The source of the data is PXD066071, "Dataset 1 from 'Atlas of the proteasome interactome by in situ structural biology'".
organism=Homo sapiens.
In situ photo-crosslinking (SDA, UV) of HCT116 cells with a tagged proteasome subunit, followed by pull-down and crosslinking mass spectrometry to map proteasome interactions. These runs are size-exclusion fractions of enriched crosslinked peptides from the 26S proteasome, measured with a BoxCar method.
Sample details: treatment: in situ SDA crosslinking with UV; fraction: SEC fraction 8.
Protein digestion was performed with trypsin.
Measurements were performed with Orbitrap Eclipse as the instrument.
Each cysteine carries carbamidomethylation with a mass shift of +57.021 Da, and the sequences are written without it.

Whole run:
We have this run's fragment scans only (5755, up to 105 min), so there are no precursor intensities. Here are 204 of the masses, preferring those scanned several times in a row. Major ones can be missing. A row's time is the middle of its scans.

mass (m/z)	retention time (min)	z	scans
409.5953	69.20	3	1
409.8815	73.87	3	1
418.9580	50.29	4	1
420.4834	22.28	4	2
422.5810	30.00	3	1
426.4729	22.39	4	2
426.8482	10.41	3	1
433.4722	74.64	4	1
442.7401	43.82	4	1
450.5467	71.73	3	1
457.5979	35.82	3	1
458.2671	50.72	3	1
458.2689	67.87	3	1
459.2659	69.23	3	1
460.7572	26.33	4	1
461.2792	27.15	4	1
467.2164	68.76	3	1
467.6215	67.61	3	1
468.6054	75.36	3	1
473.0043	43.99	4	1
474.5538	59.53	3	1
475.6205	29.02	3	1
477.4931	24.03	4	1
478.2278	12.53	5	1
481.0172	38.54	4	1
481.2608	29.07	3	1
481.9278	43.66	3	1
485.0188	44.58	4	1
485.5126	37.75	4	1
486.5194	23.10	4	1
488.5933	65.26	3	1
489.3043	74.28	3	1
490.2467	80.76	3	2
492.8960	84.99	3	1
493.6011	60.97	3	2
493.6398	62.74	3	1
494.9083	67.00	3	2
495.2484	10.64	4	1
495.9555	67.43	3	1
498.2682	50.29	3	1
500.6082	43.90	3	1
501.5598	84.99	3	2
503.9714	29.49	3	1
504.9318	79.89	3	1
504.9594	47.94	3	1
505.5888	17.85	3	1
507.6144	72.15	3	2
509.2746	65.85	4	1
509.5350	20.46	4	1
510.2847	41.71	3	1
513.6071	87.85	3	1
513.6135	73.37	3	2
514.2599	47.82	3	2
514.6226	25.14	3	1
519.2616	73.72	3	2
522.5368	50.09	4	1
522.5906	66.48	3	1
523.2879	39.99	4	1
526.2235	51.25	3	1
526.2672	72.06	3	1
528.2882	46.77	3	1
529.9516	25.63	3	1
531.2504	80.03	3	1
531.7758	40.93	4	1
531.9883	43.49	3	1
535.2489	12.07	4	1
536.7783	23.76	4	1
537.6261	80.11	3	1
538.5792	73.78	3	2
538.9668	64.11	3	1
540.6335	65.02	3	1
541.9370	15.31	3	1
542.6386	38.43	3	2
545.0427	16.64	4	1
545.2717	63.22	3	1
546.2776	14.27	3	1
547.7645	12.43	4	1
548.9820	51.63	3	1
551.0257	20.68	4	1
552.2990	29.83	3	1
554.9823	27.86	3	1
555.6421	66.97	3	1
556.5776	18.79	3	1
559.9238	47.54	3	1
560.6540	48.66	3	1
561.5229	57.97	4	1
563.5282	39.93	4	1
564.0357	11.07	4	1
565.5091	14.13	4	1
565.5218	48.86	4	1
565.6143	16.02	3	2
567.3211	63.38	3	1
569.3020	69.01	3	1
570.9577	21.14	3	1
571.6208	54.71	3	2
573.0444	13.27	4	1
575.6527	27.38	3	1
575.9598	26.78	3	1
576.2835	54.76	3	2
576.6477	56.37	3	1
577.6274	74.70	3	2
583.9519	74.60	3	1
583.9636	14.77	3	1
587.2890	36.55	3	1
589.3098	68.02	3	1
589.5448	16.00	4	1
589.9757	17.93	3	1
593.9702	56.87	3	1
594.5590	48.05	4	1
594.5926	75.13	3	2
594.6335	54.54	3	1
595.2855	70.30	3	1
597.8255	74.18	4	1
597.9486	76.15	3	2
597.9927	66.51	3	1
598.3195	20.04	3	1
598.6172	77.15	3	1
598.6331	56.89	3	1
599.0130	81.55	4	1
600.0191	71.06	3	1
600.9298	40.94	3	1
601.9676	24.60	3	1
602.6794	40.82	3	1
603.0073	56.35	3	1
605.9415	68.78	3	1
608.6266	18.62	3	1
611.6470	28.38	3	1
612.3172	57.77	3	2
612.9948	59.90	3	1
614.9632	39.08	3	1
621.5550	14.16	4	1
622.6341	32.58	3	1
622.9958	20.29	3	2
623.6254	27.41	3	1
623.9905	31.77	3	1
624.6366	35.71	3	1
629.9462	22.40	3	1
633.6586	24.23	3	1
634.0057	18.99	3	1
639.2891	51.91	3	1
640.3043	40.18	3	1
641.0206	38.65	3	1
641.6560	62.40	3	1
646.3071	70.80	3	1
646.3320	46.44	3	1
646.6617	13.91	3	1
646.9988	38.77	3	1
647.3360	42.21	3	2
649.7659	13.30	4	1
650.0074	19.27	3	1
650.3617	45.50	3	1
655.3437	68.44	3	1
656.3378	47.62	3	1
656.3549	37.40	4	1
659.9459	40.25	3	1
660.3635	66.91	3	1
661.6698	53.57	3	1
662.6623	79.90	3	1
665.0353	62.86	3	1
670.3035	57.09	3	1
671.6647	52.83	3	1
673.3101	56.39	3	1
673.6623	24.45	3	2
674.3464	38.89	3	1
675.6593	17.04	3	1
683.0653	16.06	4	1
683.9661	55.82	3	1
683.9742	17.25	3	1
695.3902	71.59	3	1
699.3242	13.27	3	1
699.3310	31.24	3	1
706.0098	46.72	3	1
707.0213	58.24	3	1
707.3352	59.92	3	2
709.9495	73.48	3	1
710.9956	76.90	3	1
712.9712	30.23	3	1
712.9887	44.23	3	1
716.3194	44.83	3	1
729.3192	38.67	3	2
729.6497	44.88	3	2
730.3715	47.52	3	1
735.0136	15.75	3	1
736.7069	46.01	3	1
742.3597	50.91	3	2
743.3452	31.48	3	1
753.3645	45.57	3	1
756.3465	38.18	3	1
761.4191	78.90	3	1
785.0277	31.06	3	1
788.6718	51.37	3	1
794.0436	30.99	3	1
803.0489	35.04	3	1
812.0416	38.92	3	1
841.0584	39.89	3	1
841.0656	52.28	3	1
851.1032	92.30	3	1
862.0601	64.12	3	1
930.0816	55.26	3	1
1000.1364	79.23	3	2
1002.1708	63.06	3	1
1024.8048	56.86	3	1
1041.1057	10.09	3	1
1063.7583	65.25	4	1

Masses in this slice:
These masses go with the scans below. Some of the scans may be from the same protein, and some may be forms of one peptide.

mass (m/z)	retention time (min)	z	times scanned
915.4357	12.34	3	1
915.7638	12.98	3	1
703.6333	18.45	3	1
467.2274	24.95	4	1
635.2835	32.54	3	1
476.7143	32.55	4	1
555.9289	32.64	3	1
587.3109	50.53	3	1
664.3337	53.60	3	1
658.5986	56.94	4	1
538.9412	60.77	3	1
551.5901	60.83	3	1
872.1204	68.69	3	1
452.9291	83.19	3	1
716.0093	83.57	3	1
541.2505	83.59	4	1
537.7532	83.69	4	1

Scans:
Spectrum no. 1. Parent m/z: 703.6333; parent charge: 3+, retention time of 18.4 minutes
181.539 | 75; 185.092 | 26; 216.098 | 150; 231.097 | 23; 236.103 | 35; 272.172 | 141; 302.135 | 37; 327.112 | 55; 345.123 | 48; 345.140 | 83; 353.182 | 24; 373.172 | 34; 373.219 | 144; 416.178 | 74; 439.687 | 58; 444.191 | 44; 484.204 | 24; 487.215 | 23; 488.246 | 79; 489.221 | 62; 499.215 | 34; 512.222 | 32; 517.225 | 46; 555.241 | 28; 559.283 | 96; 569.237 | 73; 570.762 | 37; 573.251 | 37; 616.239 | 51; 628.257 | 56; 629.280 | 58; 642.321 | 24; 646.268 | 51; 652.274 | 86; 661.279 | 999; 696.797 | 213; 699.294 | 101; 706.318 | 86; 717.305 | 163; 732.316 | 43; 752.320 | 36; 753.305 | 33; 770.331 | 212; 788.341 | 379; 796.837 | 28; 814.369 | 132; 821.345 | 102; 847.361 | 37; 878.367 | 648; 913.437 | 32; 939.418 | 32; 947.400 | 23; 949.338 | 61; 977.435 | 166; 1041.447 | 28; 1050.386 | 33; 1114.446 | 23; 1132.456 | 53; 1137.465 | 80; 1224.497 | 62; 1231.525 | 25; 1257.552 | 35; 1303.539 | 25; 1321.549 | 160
Proposed peptide: SQEATEAAPSCVGDM(+15.99)ADTPR
P(correct): 99%
Other possibilities: none found
From: Septin-9 (SEPTIN9, Q9UHD8)
Interpreted peaks:
m/z 272.172: y2
m/z 373.219: y3
m/z 488.246: y4
m/z 559.283: y5
m/z 706.318: y6
m/z 821.345: y7
m/z 878.367: y8
m/z 439.687: y8++
m/z 977.435: y9
m/z 489.221: y9++
m/z 1137.465: y10
m/z 569.237: y10++
m/z 1224.497: y11
m/z 1321.549: y12
m/z 661.279: y12++
m/z 696.797: y13++
m/z 732.316: y14++
m/z 796.837: y15++
m/z 847.361: y16++
m/z 947.400: y18++
m/z 216.098: b2
m/z 345.140: b3
m/z 416.178: b4
m/z 517.225: b5
m/z 646.268: b6
m/z 717.305: b7
m/z 788.341: b8
m/z 1132.456: b11
m/z 1231.525: b12
m/z 642.321: y6-CH4SO
m/z 814.369: y8-CH4SO
m/z 913.437: y9-CH4SO
m/z 1257.552: y12-CH4SO
m/z 1303.539: y12-H2O
m/z 629.280: y12-CH4SO++
m/z 652.274: y12-H2O++
m/z 499.215: b5-H2O
m/z 628.257: b6-H2O
m/z 699.294: b7-H2O
m/z 770.331: b8-H2O
m/z 1114.446: b11-H2O
m/z 185.092: internal PS
m/z 231.097: internal TE
m/z 302.135: internal EAT
m/z 327.112: internal PSC-H2O
m/z 345.123: internal PSC
m/z 373.172: internal ATEA
m/z 444.191: internal PSCV
m/z 616.239: internal PSCVGD

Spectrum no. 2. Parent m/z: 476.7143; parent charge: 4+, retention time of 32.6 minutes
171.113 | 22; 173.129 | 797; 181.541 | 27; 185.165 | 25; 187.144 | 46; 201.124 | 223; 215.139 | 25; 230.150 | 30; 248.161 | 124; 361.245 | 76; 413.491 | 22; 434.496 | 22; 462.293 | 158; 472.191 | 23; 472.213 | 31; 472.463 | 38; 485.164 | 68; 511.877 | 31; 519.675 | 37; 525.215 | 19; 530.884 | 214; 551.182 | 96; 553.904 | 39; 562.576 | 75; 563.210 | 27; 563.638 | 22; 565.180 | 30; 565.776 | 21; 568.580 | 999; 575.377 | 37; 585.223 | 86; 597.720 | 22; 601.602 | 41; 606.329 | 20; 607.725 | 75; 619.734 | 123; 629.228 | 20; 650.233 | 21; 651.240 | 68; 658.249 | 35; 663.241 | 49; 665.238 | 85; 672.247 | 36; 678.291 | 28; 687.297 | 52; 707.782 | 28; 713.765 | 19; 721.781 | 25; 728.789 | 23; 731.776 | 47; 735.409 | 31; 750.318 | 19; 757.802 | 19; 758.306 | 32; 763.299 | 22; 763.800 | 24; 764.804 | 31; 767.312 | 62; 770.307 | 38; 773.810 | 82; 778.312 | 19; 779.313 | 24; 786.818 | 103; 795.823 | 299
Proposed peptide: TVIGCSGFHGDCLTLTK with a calcium ion in place of two protons (+37.947 Da) (unlocalised)
P(correct): 90%
Other possibilities: none found
From: Proteasome subunit beta type-1 (PSMB1, P20618)
Interpreted peaks:
m/z 248.161: y2
m/z 361.245: y3
m/z 462.293: y4
m/z 575.377: y5
m/z 735.409: y6
m/z 687.297: y12++
m/z 767.312: y13++
m/z 511.877: y13+++
m/z 795.823: y14++
m/z 530.884: y14+++
m/z 568.580: y15+++
m/z 601.602: y16+++
m/z 201.124: b2
m/z 585.223: b11++
m/z 665.238: b12++
m/z 721.781: b13++
m/z 230.150: y2-H2O
m/z 678.291: y12-H2O++
m/z 758.306: y13-H2O++
m/z 786.818: y14-H2O++
m/z 763.299: b14-H2O++
m/z 173.129: a2
m/z 472.213: prec-H2O++++
m/z 472.463: prec-NH3++++
m/z 171.113: internal IG
m/z 187.144: internal LT-CO
m/z 215.139: internal LT
m/z 763.800: b14-H2O++ isotope

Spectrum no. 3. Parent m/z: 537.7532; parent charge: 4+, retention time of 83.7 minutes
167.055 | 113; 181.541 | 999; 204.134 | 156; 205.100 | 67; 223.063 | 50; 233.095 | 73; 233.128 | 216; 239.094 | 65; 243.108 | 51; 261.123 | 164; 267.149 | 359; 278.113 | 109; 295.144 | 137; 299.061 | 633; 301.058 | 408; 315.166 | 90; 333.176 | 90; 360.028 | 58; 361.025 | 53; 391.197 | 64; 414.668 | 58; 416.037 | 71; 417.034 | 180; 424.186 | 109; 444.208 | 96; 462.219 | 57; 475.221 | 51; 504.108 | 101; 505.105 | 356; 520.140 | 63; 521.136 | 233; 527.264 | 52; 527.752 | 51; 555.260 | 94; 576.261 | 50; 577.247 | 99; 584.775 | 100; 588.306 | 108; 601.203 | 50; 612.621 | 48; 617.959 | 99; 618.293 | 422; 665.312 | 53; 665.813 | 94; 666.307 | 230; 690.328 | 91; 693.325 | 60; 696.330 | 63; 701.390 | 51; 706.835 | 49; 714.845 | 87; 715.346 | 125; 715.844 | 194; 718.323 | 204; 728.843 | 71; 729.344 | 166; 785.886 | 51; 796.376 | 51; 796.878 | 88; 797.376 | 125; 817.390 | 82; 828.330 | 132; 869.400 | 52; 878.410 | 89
Proposed peptide: FFPYYVYNIIGGLDEEGK and an aluminium ion in place of three protons (+23.958 Da), position not fixed by the fragments
P(correct): 90%
Other possibilities: none found
From: Proteasome subunit beta type-1 (PSMB1, P20618)
Interpreted peaks:
m/z 204.134: y2
m/z 333.176: y3
m/z 462.219: y4
m/z 601.203: y5
m/z 828.330: y8
m/z 414.668: y8++
m/z 527.752: y10++
m/z 584.775: y11++
m/z 666.307: y12++
m/z 715.844: y13++
m/z 797.376: y14++
m/z 295.144: b2
m/z 555.260: b4
m/z 718.323: b5
m/z 817.390: b6
m/z 315.166: y3-H2O
m/z 444.208: y4-H2O
m/z 576.261: y11-NH3++
m/z 706.835: y13-H2O++
m/z 267.149: a2
m/z 527.264: a4
m/z 690.328: a5
m/z 391.197: internal YNI
m/z 424.186: internal PYY

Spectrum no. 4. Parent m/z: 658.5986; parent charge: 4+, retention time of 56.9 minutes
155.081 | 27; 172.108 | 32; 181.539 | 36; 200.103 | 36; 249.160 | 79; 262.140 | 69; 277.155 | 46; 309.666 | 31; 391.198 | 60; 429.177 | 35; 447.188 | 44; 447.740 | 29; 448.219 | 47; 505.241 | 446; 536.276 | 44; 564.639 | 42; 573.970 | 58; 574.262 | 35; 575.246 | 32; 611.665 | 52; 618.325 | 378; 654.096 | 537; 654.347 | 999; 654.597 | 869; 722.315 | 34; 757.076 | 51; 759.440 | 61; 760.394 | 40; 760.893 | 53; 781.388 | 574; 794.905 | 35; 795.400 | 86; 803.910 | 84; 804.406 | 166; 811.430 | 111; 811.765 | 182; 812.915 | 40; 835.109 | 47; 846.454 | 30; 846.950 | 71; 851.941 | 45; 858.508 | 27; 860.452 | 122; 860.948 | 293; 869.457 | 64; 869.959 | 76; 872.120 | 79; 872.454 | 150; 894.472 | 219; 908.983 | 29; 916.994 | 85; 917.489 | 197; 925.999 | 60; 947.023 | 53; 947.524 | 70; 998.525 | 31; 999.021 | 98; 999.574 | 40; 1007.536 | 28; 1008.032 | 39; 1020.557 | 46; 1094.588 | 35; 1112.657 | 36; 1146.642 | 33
Proposed peptide: QAYTQFGGKRPFGVSLLYIGWDK
P(correct): 99%
Other possibilities: none found
From: Proteasome subunit alpha type-4 (PSMA4, P25789)
Interpreted peaks:
m/z 262.140: y2
m/z 448.219: y3
m/z 505.241: y4
m/z 618.325: y5
m/z 309.666: y5++
m/z 781.388: y6
m/z 391.198: y6++
m/z 894.472: y7
m/z 447.740: y7++
m/z 1094.588: y9
m/z 947.023: y17++
m/z 1020.557: y18++
m/z 757.076: y20+++
m/z 811.430: y21+++
m/z 835.109: y22+++
m/z 200.103: b2
m/z 812.915: b15++
m/z 869.457: b16++
m/z 925.999: b17++
m/z 447.188: b4-NH3
m/z 574.262: b5-H2O
m/z 575.246: b5-NH3
m/z 722.315: b6-NH3
m/z 760.394: b14-H2O++
m/z 760.893: b14-NH3++
m/z 803.910: b15-H2O++
m/z 804.406: b15-NH3++
m/z 860.452: b16-H2O++
m/z 860.948: b16-NH3++
m/z 916.994: b17-H2O++
m/z 917.489: b17-NH3++
m/z 998.525: b18-H2O++
m/z 999.021: b18-NH3++
m/z 172.108: a2
m/z 654.096: prec-H2O++++
m/z 654.347: prec-NH3++++
m/z 249.160: internal LY-CO
m/z 277.155: internal LY
m/z 654.597: prec-NH3++++ isotope
m/z 811.765: y21+++ isotope
m/z 869.959: b16++ isotope
m/z 947.524: y17++ isotope

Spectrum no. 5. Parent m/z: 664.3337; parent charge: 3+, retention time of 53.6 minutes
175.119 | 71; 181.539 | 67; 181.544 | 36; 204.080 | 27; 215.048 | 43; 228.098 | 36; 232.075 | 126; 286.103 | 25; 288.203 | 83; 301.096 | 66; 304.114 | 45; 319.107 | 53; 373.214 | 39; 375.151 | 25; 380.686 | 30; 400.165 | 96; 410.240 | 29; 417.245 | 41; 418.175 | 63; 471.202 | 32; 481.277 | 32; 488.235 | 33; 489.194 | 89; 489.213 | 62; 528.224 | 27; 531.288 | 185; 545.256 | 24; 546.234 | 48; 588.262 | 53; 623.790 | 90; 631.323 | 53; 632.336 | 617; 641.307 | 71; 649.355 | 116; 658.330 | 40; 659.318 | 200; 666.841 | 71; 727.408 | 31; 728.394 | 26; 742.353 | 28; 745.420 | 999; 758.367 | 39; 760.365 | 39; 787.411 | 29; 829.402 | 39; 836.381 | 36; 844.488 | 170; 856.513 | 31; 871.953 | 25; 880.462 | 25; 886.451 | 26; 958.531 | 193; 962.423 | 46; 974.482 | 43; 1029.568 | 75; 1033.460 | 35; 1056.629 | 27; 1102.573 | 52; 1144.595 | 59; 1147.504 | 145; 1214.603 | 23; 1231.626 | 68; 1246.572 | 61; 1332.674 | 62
Proposed peptide: ACSVAGITSDANVLTNELR
P(correct): 99%
Other possibilities: none found
From: Proteasome subunit alpha type-4 (PSMA4, P25789)
Interpreted peaks:
m/z 175.119: y1
m/z 288.203: y2
m/z 417.245: y3
m/z 531.288: y4
m/z 632.336: y5
m/z 745.420: y6
m/z 373.214: y6++
m/z 844.488: y7
m/z 958.531: y8
m/z 1029.568: y9
m/z 1144.595: y10
m/z 1231.626: y11
m/z 1332.674: y12
m/z 666.841: y12++
m/z 787.411: y15++
m/z 880.462: y17++
m/z 232.075: b2
m/z 319.107: b3
m/z 418.175: b4
m/z 489.213: b5
m/z 546.234: b6
m/z 659.318: b7
m/z 760.365: b8
m/z 962.423: b10
m/z 1033.460: b11
m/z 1147.504: b12
m/z 1246.572: b13
m/z 727.408: y6-H2O
m/z 728.394: y6-NH3
m/z 1214.603: y11-NH3
m/z 871.953: y17-NH3++
m/z 301.096: b3-H2O
m/z 400.165: b4-H2O
m/z 471.202: b5-H2O
m/z 528.224: b6-H2O
m/z 641.307: b7-H2O
m/z 742.353: b8-H2O
m/z 204.080: a2
m/z 631.323: a7
m/z 658.330: prec-H2O+++
m/z 286.103: internal TSD-H2O
m/z 304.114: internal TSD
m/z 375.151: internal TSDA

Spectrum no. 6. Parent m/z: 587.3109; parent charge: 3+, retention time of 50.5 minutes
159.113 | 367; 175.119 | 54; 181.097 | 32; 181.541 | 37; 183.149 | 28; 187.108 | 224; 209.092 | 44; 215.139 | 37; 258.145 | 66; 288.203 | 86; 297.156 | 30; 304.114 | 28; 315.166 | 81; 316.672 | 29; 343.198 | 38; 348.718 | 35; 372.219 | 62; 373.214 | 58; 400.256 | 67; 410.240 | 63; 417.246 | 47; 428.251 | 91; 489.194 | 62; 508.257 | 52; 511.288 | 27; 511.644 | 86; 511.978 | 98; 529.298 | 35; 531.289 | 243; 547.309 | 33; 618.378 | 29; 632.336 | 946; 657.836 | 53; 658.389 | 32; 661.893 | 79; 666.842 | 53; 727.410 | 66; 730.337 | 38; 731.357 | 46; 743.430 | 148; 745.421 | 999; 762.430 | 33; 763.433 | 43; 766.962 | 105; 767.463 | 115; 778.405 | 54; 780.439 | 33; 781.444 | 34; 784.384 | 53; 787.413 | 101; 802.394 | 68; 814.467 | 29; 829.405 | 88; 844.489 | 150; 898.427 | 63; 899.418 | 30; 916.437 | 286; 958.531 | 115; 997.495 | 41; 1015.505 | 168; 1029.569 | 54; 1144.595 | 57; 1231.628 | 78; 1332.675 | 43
Relative to scan 5, this peptide measures about 231.07 Da lighter. Recurring here: scan 5's y7, y8, y9, y10, y11, y12, y12++ and y15++. Shifted by that mass: scan 5's b4 to 187.108 (b2 here), b5 to 258.145 (b3 here), b6 to 315.166 (b4 here), b7 to 428.251 (b5 here), b8 to 529.298 (b6 here).
Proposed peptide: SVAGITSDANVLTNELR
P(correct): 99%
Other possibilities: none found
From: Proteasome subunit alpha type-4 (PSMA4, P25789)
Interpreted peaks:
m/z 175.119: y1
m/z 288.203: y2
m/z 417.246: y3
m/z 531.289: y4
m/z 632.336: y5
m/z 316.672: y5++
m/z 745.421: y6
m/z 373.214: y6++
m/z 844.489: y7
m/z 958.531: y8
m/z 1029.569: y9
m/z 1144.595: y10
m/z 1231.628: y11
m/z 1332.675: y12
m/z 666.842: y12++
m/z 787.413: y15++
m/z 187.108: b2
m/z 258.145: b3
m/z 315.166: b4
m/z 428.251: b5
m/z 529.298: b6
m/z 731.357: b8
m/z 802.394: b9
m/z 916.437: b10
m/z 1015.505: b11
m/z 727.410: y6-H2O
m/z 657.836: y12-H2O++
m/z 778.405: y15-H2O++
m/z 297.156: b4-H2O
m/z 410.240: b5-H2O
m/z 511.288: b6-H2O
m/z 784.384: b9-H2O
m/z 898.427: b10-H2O
m/z 899.418: b10-NH3
m/z 997.495: b11-H2O
m/z 159.113: a2
m/z 400.256: a5
m/z 215.139: internal IT
m/z 304.114: internal TSD
m/z 343.198: internal AGIT

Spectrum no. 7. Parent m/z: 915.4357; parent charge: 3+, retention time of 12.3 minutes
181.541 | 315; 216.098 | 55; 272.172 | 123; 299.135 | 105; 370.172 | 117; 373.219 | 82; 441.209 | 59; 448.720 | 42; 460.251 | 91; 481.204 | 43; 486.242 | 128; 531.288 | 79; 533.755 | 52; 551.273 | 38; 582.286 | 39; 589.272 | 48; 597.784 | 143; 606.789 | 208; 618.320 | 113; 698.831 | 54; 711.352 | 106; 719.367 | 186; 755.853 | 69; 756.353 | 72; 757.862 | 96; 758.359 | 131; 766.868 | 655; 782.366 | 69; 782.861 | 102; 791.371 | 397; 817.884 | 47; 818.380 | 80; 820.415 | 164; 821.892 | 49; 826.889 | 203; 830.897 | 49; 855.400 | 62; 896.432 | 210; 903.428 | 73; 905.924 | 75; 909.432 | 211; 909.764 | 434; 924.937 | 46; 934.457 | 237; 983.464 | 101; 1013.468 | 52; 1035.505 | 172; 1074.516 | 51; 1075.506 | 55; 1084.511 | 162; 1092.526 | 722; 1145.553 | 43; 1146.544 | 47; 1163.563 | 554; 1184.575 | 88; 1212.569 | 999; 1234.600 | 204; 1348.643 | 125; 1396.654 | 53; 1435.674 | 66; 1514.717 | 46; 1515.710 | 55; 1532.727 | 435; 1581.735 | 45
Proposed peptide: SQNRPQGQSTQPSNAAGTNTTSASTPR
P(correct): 99%
Other possibilities: none found
From: Ubiquilin-2 (UBQLN2, Q9UHD9)
Interpreted peaks:
m/z 272.172: y2
m/z 373.219: y3
m/z 460.251: y4
m/z 531.288: y5
m/z 618.320: y6
m/z 719.367: y7
m/z 820.415: y8
m/z 934.457: y9
m/z 1035.505: y10
m/z 1092.526: y11
m/z 1163.563: y12
m/z 582.286: y12++
m/z 1234.600: y13
m/z 1348.643: y14
m/z 1435.674: y15
m/z 1532.727: y16
m/z 766.868: y16++
m/z 830.897: y17++
m/z 924.937: y19++
m/z 216.098: b2
m/z 486.242: b4
m/z 711.352: b6
m/z 896.432: b8
m/z 448.720: b8++
m/z 983.464: b9
m/z 1084.511: b10
m/z 1212.569: b11
m/z 606.789: b11++
m/z 1396.654: b13
m/z 698.831: b13++
m/z 755.853: b14++
m/z 1581.735: b15
m/z 791.371: b15++
m/z 826.889: b16++
m/z 855.400: b17++
m/z 905.924: b18++
m/z 1013.468: b20++
m/z 1074.516: y11-H2O
m/z 1075.506: y11-NH3
m/z 1145.553: y12-H2O
m/z 1146.544: y12-NH3
m/z 1514.717: y16-H2O
m/z 1515.710: y16-NH3
m/z 757.862: y16-H2O++
m/z 758.359: y16-NH3++
m/z 821.892: y17-H2O++
m/z 533.755: b10-H2O++
m/z 597.784: b11-H2O++
m/z 782.366: b15-H2O++
m/z 782.861: b15-NH3++
m/z 817.884: b16-H2O++
m/z 818.380: b16-NH3++
m/z 1184.575: a11
m/z 909.432: prec-H2O+++
m/z 909.764: prec-NH3+++
m/z 299.135: internal PSN
m/z 370.172: internal PSNA
m/z 441.209: internal PSNAA
m/z 756.353: b14++ isotope

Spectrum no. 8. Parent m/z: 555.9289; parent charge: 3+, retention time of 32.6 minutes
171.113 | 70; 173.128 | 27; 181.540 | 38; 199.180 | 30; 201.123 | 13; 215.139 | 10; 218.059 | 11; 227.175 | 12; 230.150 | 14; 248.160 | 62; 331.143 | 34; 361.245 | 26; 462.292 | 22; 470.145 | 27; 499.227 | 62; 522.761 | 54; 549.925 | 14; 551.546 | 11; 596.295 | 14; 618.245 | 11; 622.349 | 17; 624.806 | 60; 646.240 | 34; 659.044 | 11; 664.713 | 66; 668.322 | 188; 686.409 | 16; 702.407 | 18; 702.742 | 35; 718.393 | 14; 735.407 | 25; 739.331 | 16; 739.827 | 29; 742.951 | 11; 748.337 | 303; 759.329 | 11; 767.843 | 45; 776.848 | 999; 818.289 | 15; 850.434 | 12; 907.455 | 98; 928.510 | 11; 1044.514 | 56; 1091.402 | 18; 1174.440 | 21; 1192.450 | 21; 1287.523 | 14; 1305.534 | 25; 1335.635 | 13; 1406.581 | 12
Relative to scan 2, this peptide measures about 238.06 Da lighter. Shared peaks include that scan's y2, y3, y4 and y6.
Proposed peptide: IGCSGFHGDCLTLTK
P(correct): 99%
Other possibilities: none found
From: Proteasome subunit beta type-1 (PSMB1, P20618)
Interpreted peaks:
m/z 248.160: y2
m/z 361.245: y3
m/z 462.292: y4
m/z 735.407: y6
m/z 850.434: y7
m/z 907.455: y8
m/z 1044.514: y9
m/z 522.761: y9++
m/z 596.295: y10++
m/z 624.806: y11++
m/z 1335.635: y12
m/z 668.322: y12++
m/z 748.337: y13++
m/z 499.227: y13+++
m/z 776.848: y14++
m/z 171.113: b2
m/z 331.143: b3
m/z 759.329: b7
m/z 1091.402: b10
m/z 1305.534: b12
m/z 230.150: y2-H2O
m/z 739.331: y13-H2O++
m/z 739.827: y13-NH3++
m/z 767.843: y14-H2O++
m/z 1287.523: b12-H2O
m/z 549.925: prec-H2O+++
m/z 215.139: internal LT
m/z 218.059: internal GC
m/z 470.145: internal HGDC

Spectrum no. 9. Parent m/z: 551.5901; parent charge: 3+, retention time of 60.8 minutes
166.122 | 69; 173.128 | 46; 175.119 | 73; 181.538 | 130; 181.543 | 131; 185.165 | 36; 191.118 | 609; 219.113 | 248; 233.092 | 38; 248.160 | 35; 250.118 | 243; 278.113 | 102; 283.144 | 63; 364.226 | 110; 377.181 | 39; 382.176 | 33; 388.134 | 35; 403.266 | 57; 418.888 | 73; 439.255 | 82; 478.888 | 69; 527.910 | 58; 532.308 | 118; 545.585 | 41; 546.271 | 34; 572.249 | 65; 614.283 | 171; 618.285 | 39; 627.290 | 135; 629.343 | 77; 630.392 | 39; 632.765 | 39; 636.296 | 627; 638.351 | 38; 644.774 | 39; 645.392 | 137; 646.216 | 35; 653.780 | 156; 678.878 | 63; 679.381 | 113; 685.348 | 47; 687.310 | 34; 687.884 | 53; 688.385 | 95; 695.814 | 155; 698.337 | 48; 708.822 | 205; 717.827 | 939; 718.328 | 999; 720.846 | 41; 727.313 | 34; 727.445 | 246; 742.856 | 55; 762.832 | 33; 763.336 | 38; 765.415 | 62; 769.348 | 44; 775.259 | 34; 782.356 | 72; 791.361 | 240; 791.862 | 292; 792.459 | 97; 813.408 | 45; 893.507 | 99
Proposed peptide: AFYPEEISSMVLTK + a calcium ion in place of two protons (+37.947 Da) (site open)
P(correct): 90%
Other possibilities: none found
From: Heat shock 70 kDa protein 1A (HSPA1A, P0DMV8) (or a close relative)
Interpreted peaks:
m/z 248.160: y2
m/z 765.415: y7
m/z 636.296: y11++
m/z 717.827: y12++
m/z 478.888: y12+++
m/z 791.361: y13++
m/z 527.910: y13+++
m/z 219.113: b2
m/z 382.176: b3
m/z 646.216: b5
m/z 775.259: b6
m/z 627.290: y11-H2O++
m/z 708.822: y12-H2O++
m/z 782.356: y13-H2O++
m/z 191.118: a2
m/z 545.585: prec-H2O+++
m/z 718.328: y12++ isotope
m/z 791.862: y13++ isotope

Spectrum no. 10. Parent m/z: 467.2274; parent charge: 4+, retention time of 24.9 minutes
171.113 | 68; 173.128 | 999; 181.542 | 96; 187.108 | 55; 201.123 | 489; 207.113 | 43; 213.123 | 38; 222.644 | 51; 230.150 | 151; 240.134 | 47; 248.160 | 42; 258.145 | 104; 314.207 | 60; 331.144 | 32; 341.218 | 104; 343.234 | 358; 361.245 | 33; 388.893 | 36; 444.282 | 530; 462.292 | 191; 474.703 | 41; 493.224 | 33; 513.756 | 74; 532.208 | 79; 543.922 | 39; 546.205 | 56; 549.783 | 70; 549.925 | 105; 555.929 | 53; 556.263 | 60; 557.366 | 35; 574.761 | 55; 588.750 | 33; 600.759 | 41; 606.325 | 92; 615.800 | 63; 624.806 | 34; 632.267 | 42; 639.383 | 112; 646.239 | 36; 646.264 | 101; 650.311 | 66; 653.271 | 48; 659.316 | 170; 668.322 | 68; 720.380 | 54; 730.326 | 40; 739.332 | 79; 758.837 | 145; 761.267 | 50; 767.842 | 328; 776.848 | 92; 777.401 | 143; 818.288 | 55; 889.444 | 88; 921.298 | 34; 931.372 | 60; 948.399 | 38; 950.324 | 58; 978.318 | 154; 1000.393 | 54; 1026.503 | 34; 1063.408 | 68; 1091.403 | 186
Compared with scan 2, this peptide measures about 37.95 Da lighter. Shared peaks include that scan's b2, y2, y3 and y4. Moved by the same mass, divided by the ion's charge: scan 2's b12++ to 646.264, y12++ to 668.322, y14++ to 776.848, y15+++ to 555.929.
Proposed peptide: TVIGCSGFHGDCLTLTK
P(correct): 99%
Other possibilities: none found
From: Proteasome subunit beta type-1 (PSMB1, P20618)
Interpreted peaks:
m/z 248.160: y2
m/z 361.245: y3
m/z 462.292: y4
m/z 624.806: y11++
m/z 668.322: y12++
m/z 776.848: y14++
m/z 555.929: y15+++
m/z 201.123: b2
m/z 314.207: b3
m/z 646.264: b12++
m/z 230.150: y2-H2O
m/z 343.234: y3-H2O
m/z 444.282: y4-H2O
m/z 222.644: y4-H2O++
m/z 557.366: y5-H2O
m/z 889.444: y8-H2O
m/z 1026.503: y9-H2O
m/z 513.756: y9-H2O++
m/z 615.800: y11-H2O++
m/z 659.316: y12-H2O++
m/z 739.332: y13-H2O++
m/z 767.842: y14-H2O++
m/z 173.128: a2
m/z 171.113: internal IG
m/z 331.144: internal IGC
m/z 556.263: y15+++ isotope

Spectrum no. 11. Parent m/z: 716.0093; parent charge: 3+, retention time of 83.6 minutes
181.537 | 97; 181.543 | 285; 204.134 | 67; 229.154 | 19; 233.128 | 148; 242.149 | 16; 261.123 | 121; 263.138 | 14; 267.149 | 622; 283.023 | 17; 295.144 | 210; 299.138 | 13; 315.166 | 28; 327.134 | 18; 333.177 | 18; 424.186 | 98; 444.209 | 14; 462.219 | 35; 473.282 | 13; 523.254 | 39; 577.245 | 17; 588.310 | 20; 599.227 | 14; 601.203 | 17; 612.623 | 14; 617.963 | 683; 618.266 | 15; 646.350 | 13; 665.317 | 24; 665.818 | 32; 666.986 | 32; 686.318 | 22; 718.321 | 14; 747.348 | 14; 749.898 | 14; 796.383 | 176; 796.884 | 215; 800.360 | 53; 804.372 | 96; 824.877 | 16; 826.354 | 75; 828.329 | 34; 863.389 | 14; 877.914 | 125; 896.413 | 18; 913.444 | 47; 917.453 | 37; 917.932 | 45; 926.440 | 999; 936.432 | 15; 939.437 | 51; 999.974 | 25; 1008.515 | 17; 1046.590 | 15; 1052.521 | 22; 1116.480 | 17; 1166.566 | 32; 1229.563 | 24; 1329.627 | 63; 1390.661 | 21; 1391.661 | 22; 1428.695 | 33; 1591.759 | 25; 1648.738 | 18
Proposed peptide: not identified

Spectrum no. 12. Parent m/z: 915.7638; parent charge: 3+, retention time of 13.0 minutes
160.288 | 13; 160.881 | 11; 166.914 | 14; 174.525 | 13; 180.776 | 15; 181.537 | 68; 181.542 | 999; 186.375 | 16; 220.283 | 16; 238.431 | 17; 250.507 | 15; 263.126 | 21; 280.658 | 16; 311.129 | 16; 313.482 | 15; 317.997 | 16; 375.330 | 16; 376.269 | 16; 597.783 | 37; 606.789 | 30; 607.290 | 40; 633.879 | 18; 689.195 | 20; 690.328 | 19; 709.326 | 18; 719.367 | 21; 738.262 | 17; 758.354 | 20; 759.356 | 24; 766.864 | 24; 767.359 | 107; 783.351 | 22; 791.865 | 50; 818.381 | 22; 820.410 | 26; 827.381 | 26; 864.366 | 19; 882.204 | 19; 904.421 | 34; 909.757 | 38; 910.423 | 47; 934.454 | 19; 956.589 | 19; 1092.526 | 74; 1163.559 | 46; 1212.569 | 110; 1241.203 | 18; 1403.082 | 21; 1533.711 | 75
Relative to scan 7, the neutral mass is about 0.98 Da heavier. The peaks in common include that scan's b11, b11++, y7, y8, y9, y11 and y12. Shifted by that mass, divided by the ion's charge: scan 7's b15++ to 791.865, b16++ to 827.381, y16 to 1533.711, y16++ to 767.359.
Proposed peptide: SQNRPQGQSTQPSN(+0.98)AAGTNTTSASTPR
P(correct): 55%
Other possibilities: none found
From: Ubiquilin-2 (UBQLN2, Q9UHD9), if the peptide is right
Interpreted peaks:
m/z 719.367: y7
m/z 820.410: y8
m/z 934.454: y9
m/z 1092.526: y11
m/z 1163.559: y12
m/z 1533.711: y16
m/z 767.359: y16++
m/z 1212.569: b11
m/z 606.789: b11++
m/z 791.865: b15++
m/z 827.381: b16++
m/z 758.354: y16-H2O++
m/z 597.783: b11-H2O++
m/z 783.351: b15-NH3++
m/z 818.381: b16-H2O++
m/z 909.757: prec-H2O+++
m/z 607.290: b11++ isotope

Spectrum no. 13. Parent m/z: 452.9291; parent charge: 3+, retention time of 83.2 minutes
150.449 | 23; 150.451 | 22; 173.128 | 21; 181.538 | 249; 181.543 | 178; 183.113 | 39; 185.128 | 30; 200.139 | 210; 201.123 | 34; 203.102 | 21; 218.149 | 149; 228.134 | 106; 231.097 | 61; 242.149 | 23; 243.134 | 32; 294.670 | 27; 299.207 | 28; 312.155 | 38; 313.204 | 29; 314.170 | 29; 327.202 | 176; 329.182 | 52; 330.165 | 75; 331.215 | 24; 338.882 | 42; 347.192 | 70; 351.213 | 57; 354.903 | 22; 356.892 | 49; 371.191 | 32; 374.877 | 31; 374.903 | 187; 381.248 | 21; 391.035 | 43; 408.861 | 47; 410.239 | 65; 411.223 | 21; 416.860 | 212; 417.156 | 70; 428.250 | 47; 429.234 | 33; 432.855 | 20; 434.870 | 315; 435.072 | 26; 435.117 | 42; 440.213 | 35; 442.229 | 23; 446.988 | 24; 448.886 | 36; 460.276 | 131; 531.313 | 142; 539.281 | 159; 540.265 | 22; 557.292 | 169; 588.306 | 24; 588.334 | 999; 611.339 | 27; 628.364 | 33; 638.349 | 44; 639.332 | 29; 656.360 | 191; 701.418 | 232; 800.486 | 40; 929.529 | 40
Proposed peptide: NLVTEVLGALEAK
P(correct): 99%
Other possibilities: none found
From: Receptor expression-enhancing protein 6 (REEP6, Q96HR9)
Interpreted peaks:
m/z 218.149: y2
m/z 347.192: y3
m/z 460.276: y4
m/z 531.313: y5
m/z 588.334: y6
m/z 294.670: y6++
m/z 701.418: y7
m/z 351.213: y7++
m/z 800.486: y8
m/z 929.529: y9
m/z 228.134: b2
m/z 327.202: b3
m/z 428.250: b4
m/z 557.292: b5
m/z 656.360: b6
m/z 201.123: y2-NH3
m/z 329.182: y3-H2O
m/z 330.165: y3-NH3
m/z 410.239: b4-H2O
m/z 411.223: b4-NH3
m/z 539.281: b5-H2O
m/z 540.265: b5-NH3
m/z 638.349: b6-H2O
m/z 639.332: b6-NH3
m/z 200.139: a2
m/z 299.207: a3
m/z 628.364: a6
m/z 185.128: internal AL
m/z 203.102: internal TE-CO
m/z 231.097: internal TE
m/z 242.149: internal LGA
m/z 243.134: internal LE
m/z 314.170: internal ALE
m/z 371.191: internal GALE
m/z 429.234: internal VTEV

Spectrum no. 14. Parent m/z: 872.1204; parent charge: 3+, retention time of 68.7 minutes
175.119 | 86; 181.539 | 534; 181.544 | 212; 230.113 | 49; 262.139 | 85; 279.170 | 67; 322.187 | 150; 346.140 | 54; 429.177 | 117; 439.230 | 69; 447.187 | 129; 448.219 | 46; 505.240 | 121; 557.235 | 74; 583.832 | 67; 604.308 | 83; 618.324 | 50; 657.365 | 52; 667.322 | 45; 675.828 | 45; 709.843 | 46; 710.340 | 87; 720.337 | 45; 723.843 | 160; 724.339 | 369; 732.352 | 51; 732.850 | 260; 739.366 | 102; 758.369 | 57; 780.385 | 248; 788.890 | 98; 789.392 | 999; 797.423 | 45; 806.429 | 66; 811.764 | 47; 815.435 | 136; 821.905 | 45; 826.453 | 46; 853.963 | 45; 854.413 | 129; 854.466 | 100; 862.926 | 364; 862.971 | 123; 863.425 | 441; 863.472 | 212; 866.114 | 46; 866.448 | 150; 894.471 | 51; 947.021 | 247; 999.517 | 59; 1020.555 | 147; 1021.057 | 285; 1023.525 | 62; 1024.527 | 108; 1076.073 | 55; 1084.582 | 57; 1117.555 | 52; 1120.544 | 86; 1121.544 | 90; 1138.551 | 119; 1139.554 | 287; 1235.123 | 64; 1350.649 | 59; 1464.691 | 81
Relative to scan 4, this peptide measures about 17.03 Da lighter. Shared peaks include that scan's y2, y3, y4, y5, y7, y17++ and y18++.
Proposed peptide: (-17.03)-QAYTQFGGKRPFGVSLLYIGWDK
P(correct): 90%
Other possibilities: none found
From: Proteasome subunit alpha type-4 (PSMA4, P25789)
Interpreted peaks:
m/z 262.139: y2
m/z 448.219: y3
m/z 505.240: y4
m/z 618.324: y5
m/z 894.471: y7
m/z 947.021: y17++
m/z 1020.555: y18++
m/z 1084.582: y19++
m/z 346.140: b3
m/z 447.187: b4
m/z 1120.544: b10
m/z 439.230: y7-NH3++
m/z 1076.073: y19-NH3++
m/z 429.177: b4-H2O
m/z 557.235: b5-H2O
m/z 866.114: prec-H2O+++
m/z 866.448: prec-NH3+++
m/z 1021.057: y18++ isotope
m/z 1121.544: b10 isotope

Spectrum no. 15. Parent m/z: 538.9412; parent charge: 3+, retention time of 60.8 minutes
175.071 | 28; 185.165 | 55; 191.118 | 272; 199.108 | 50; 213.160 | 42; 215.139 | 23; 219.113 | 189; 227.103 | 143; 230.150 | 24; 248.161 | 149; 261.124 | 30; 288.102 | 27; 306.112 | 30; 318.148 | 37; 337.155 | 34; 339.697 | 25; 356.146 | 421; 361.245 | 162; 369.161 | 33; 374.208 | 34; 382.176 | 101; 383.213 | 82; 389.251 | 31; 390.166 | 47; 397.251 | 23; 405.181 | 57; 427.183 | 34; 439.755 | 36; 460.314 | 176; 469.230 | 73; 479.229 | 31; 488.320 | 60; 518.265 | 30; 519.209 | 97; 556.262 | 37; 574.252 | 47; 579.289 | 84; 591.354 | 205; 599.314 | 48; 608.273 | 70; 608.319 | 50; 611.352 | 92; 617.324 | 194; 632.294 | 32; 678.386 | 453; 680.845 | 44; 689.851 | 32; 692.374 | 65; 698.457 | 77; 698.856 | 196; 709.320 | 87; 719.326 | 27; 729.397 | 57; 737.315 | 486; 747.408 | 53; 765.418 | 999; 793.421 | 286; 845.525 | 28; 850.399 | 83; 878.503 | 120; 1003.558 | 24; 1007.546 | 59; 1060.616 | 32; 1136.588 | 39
Against scan 9, this peptide measures about 37.95 Da lighter. Recurring here: that scan's b2, b3, y2 and y7. Moved by the same mass, divided by the ion's charge: scan 9's b5 to 608.273, b6 to 737.315, y11++ to 617.324, y12++ to 698.856.
Proposed peptide: AFYPEEISSMVLTK
P(correct): 99%
Other possibilities: none found
From: Heat shock 70 kDa protein 1A (HSPA1A, P0DMV8) (or a close relative)
Interpreted peaks:
m/z 248.161: y2
m/z 361.245: y3
m/z 460.314: y4
m/z 591.354: y5
m/z 678.386: y6
m/z 339.697: y6++
m/z 765.418: y7
m/z 383.213: y7++
m/z 878.503: y8
m/z 439.755: y8++
m/z 1007.546: y9
m/z 1136.588: y10
m/z 617.324: y11++
m/z 698.856: y12++
m/z 219.113: b2
m/z 382.176: b3
m/z 479.229: b4
m/z 608.273: b5
m/z 737.315: b6
m/z 850.399: b7
m/z 230.150: y2-H2O
m/z 747.408: y7-H2O
m/z 374.208: y7-H2O++
m/z 608.319: y11-H2O++
m/z 689.851: y12-H2O++
m/z 191.118: a2
m/z 709.320: a6
m/z 175.071: internal SS
m/z 199.108: internal PE-CO
m/z 215.139: internal LT
m/z 227.103: internal PE
m/z 261.124: internal YP
m/z 288.102: internal SSM-H2O
m/z 306.112: internal SSM
m/z 318.148: internal SMV
m/z 356.146: internal PEE
m/z 390.166: internal YPE
m/z 405.181: internal SSMV
m/z 469.230: internal PEEI
m/z 519.209: internal YPEE
m/z 556.262: internal PEEIS
Likely interfering peptide: LVINGNPITIFQER (3+), giving b2 213.160, y4 579.289, b6 611.352, y5 692.374, y6 793.421, y8 1003.558

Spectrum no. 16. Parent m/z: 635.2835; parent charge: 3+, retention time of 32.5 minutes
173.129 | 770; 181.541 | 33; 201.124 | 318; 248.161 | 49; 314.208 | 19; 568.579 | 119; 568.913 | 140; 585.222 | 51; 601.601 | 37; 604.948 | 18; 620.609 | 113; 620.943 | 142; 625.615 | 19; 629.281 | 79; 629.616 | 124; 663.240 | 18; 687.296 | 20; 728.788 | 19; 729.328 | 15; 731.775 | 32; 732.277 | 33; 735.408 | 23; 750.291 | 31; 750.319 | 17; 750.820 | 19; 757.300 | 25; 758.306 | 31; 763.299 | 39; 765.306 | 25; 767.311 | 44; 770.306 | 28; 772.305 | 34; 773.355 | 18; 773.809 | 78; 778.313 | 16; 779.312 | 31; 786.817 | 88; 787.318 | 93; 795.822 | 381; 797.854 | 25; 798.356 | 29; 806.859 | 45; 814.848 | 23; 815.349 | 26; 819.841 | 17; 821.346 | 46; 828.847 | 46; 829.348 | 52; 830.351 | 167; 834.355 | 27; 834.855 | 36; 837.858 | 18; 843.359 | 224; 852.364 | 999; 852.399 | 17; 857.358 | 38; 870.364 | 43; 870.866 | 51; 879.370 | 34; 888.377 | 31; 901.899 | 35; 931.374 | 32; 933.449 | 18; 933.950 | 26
The same neutral mass as scan 2, in a different charge state and at about the same time. Shared peaks include scan 2's b11++, y2, y6, y12++, y13++, y14++, y15+++ and y16+++.
Proposed peptide: TVIGCSGFHGDCLTLTK and a calcium ion in place of two protons (+37.947 Da), position not fixed by the fragments
P(correct): 90%
Other possibilities: none found
From: Proteasome subunit beta type-1 (PSMB1, P20618)
Interpreted peaks:
m/z 248.161: y2
m/z 735.408: y6
m/z 888.377: y7
m/z 687.296: y12++
m/z 767.311: y13++
m/z 795.822: y14++
m/z 852.364: y15++
m/z 568.579: y15+++
m/z 901.899: y16++
m/z 601.601: y16+++
m/z 201.124: b2
m/z 314.208: b3
m/z 585.222: b11++
m/z 772.305: b14++
m/z 828.847: b15++
m/z 879.370: b16++
m/z 870.364: y7-H2O
m/z 758.306: y13-H2O++
m/z 786.817: y14-H2O++
m/z 843.359: y15-H2O++
m/z 763.299: b14-H2O++
m/z 819.841: b15-H2O++
m/z 173.129: a2
m/z 629.281: prec-H2O+++
m/z 568.913: y15+++ isotope
m/z 629.616: prec-H2O+++ isotope
m/z 787.318: y14-H2O++ isotope
m/z 829.348: b15++ isotope

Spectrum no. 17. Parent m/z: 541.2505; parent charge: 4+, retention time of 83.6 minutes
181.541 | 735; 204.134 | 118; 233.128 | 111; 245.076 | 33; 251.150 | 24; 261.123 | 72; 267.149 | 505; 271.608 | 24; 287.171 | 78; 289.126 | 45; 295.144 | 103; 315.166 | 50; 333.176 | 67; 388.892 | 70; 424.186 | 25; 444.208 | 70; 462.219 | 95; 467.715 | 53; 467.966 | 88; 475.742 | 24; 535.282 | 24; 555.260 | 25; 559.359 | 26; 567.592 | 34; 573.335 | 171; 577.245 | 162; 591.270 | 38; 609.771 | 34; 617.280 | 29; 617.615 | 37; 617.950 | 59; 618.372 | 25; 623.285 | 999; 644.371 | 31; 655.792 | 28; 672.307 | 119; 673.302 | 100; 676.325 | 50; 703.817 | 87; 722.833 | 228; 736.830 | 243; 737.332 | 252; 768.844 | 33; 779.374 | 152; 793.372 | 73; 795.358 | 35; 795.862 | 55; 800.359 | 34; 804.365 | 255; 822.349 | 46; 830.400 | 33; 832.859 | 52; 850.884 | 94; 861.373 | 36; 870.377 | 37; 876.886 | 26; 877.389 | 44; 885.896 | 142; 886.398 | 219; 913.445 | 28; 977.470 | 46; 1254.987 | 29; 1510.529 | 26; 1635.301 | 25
Proposed peptide: no peptide assigned

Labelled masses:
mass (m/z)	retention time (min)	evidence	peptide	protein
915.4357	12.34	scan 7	SQNRPQGQSTQPSNAAGTNTTSASTPR	UBQLN2
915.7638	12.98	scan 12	SQNRPQGQSTQPSN(+0.98)AAGTNTTSASTPR (uncertain)	UBQLN2, if the peptide is right
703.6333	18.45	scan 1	SQEATEAAPSCVGDM(+15.99)ADTPR	SEPTIN9
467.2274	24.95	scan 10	TVIGCSGFHGDCLTLTK	PSMB1
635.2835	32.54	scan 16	TVIGCSGFHGDCLTLTK with a calcium ion in place of two protons (+37.947 Da) (unlocalised)	PSMB1
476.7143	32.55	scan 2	TVIGCSGFHGDCLTLTK plus a calcium ion in place of two protons (+37.947 Da), site not determined	PSMB1
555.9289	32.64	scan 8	IGCSGFHGDCLTLTK	PSMB1
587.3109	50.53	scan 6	SVAGITSDANVLTNELR	PSMA4
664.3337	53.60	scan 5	ACSVAGITSDANVLTNELR	PSMA4
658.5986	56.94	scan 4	QAYTQFGGKRPFGVSLLYIGWDK	PSMA4
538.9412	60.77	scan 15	AFYPEEISSMVLTK	HSPA1A (or a close relative)
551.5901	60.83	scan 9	AFYPEEISSMVLTK with a calcium ion in place of two protons (+37.947 Da) (unlocalised)	HSPA1A (or a close relative)
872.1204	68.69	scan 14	(-17.03)-QAYTQFGGKRPFGVSLLYIGWDK	PSMA4
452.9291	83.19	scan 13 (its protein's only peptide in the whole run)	NLVTEVLGALEAK	REEP6 (rests on one peptide)
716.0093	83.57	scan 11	unknown	-
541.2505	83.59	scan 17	unknown	-
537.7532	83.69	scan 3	FFPYYVYNIIGGLDEEGK with an aluminium ion in place of three protons (+23.958 Da) (unlocalised)	PSMB1

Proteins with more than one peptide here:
- Scans 2, 3, 8, 10 and 16: 3 peptides of Proteasome subunit beta type-1 (PSMB1, P20618). These scans cover residues 78-94 and 129-146 of its 241 residues.
- Scans 4, 5, 6 and 14: 3 peptides of Proteasome subunit alpha type-4 (PSMA4, P25789). These scans cover residues 73-91 and 119-141 of its 261 residues.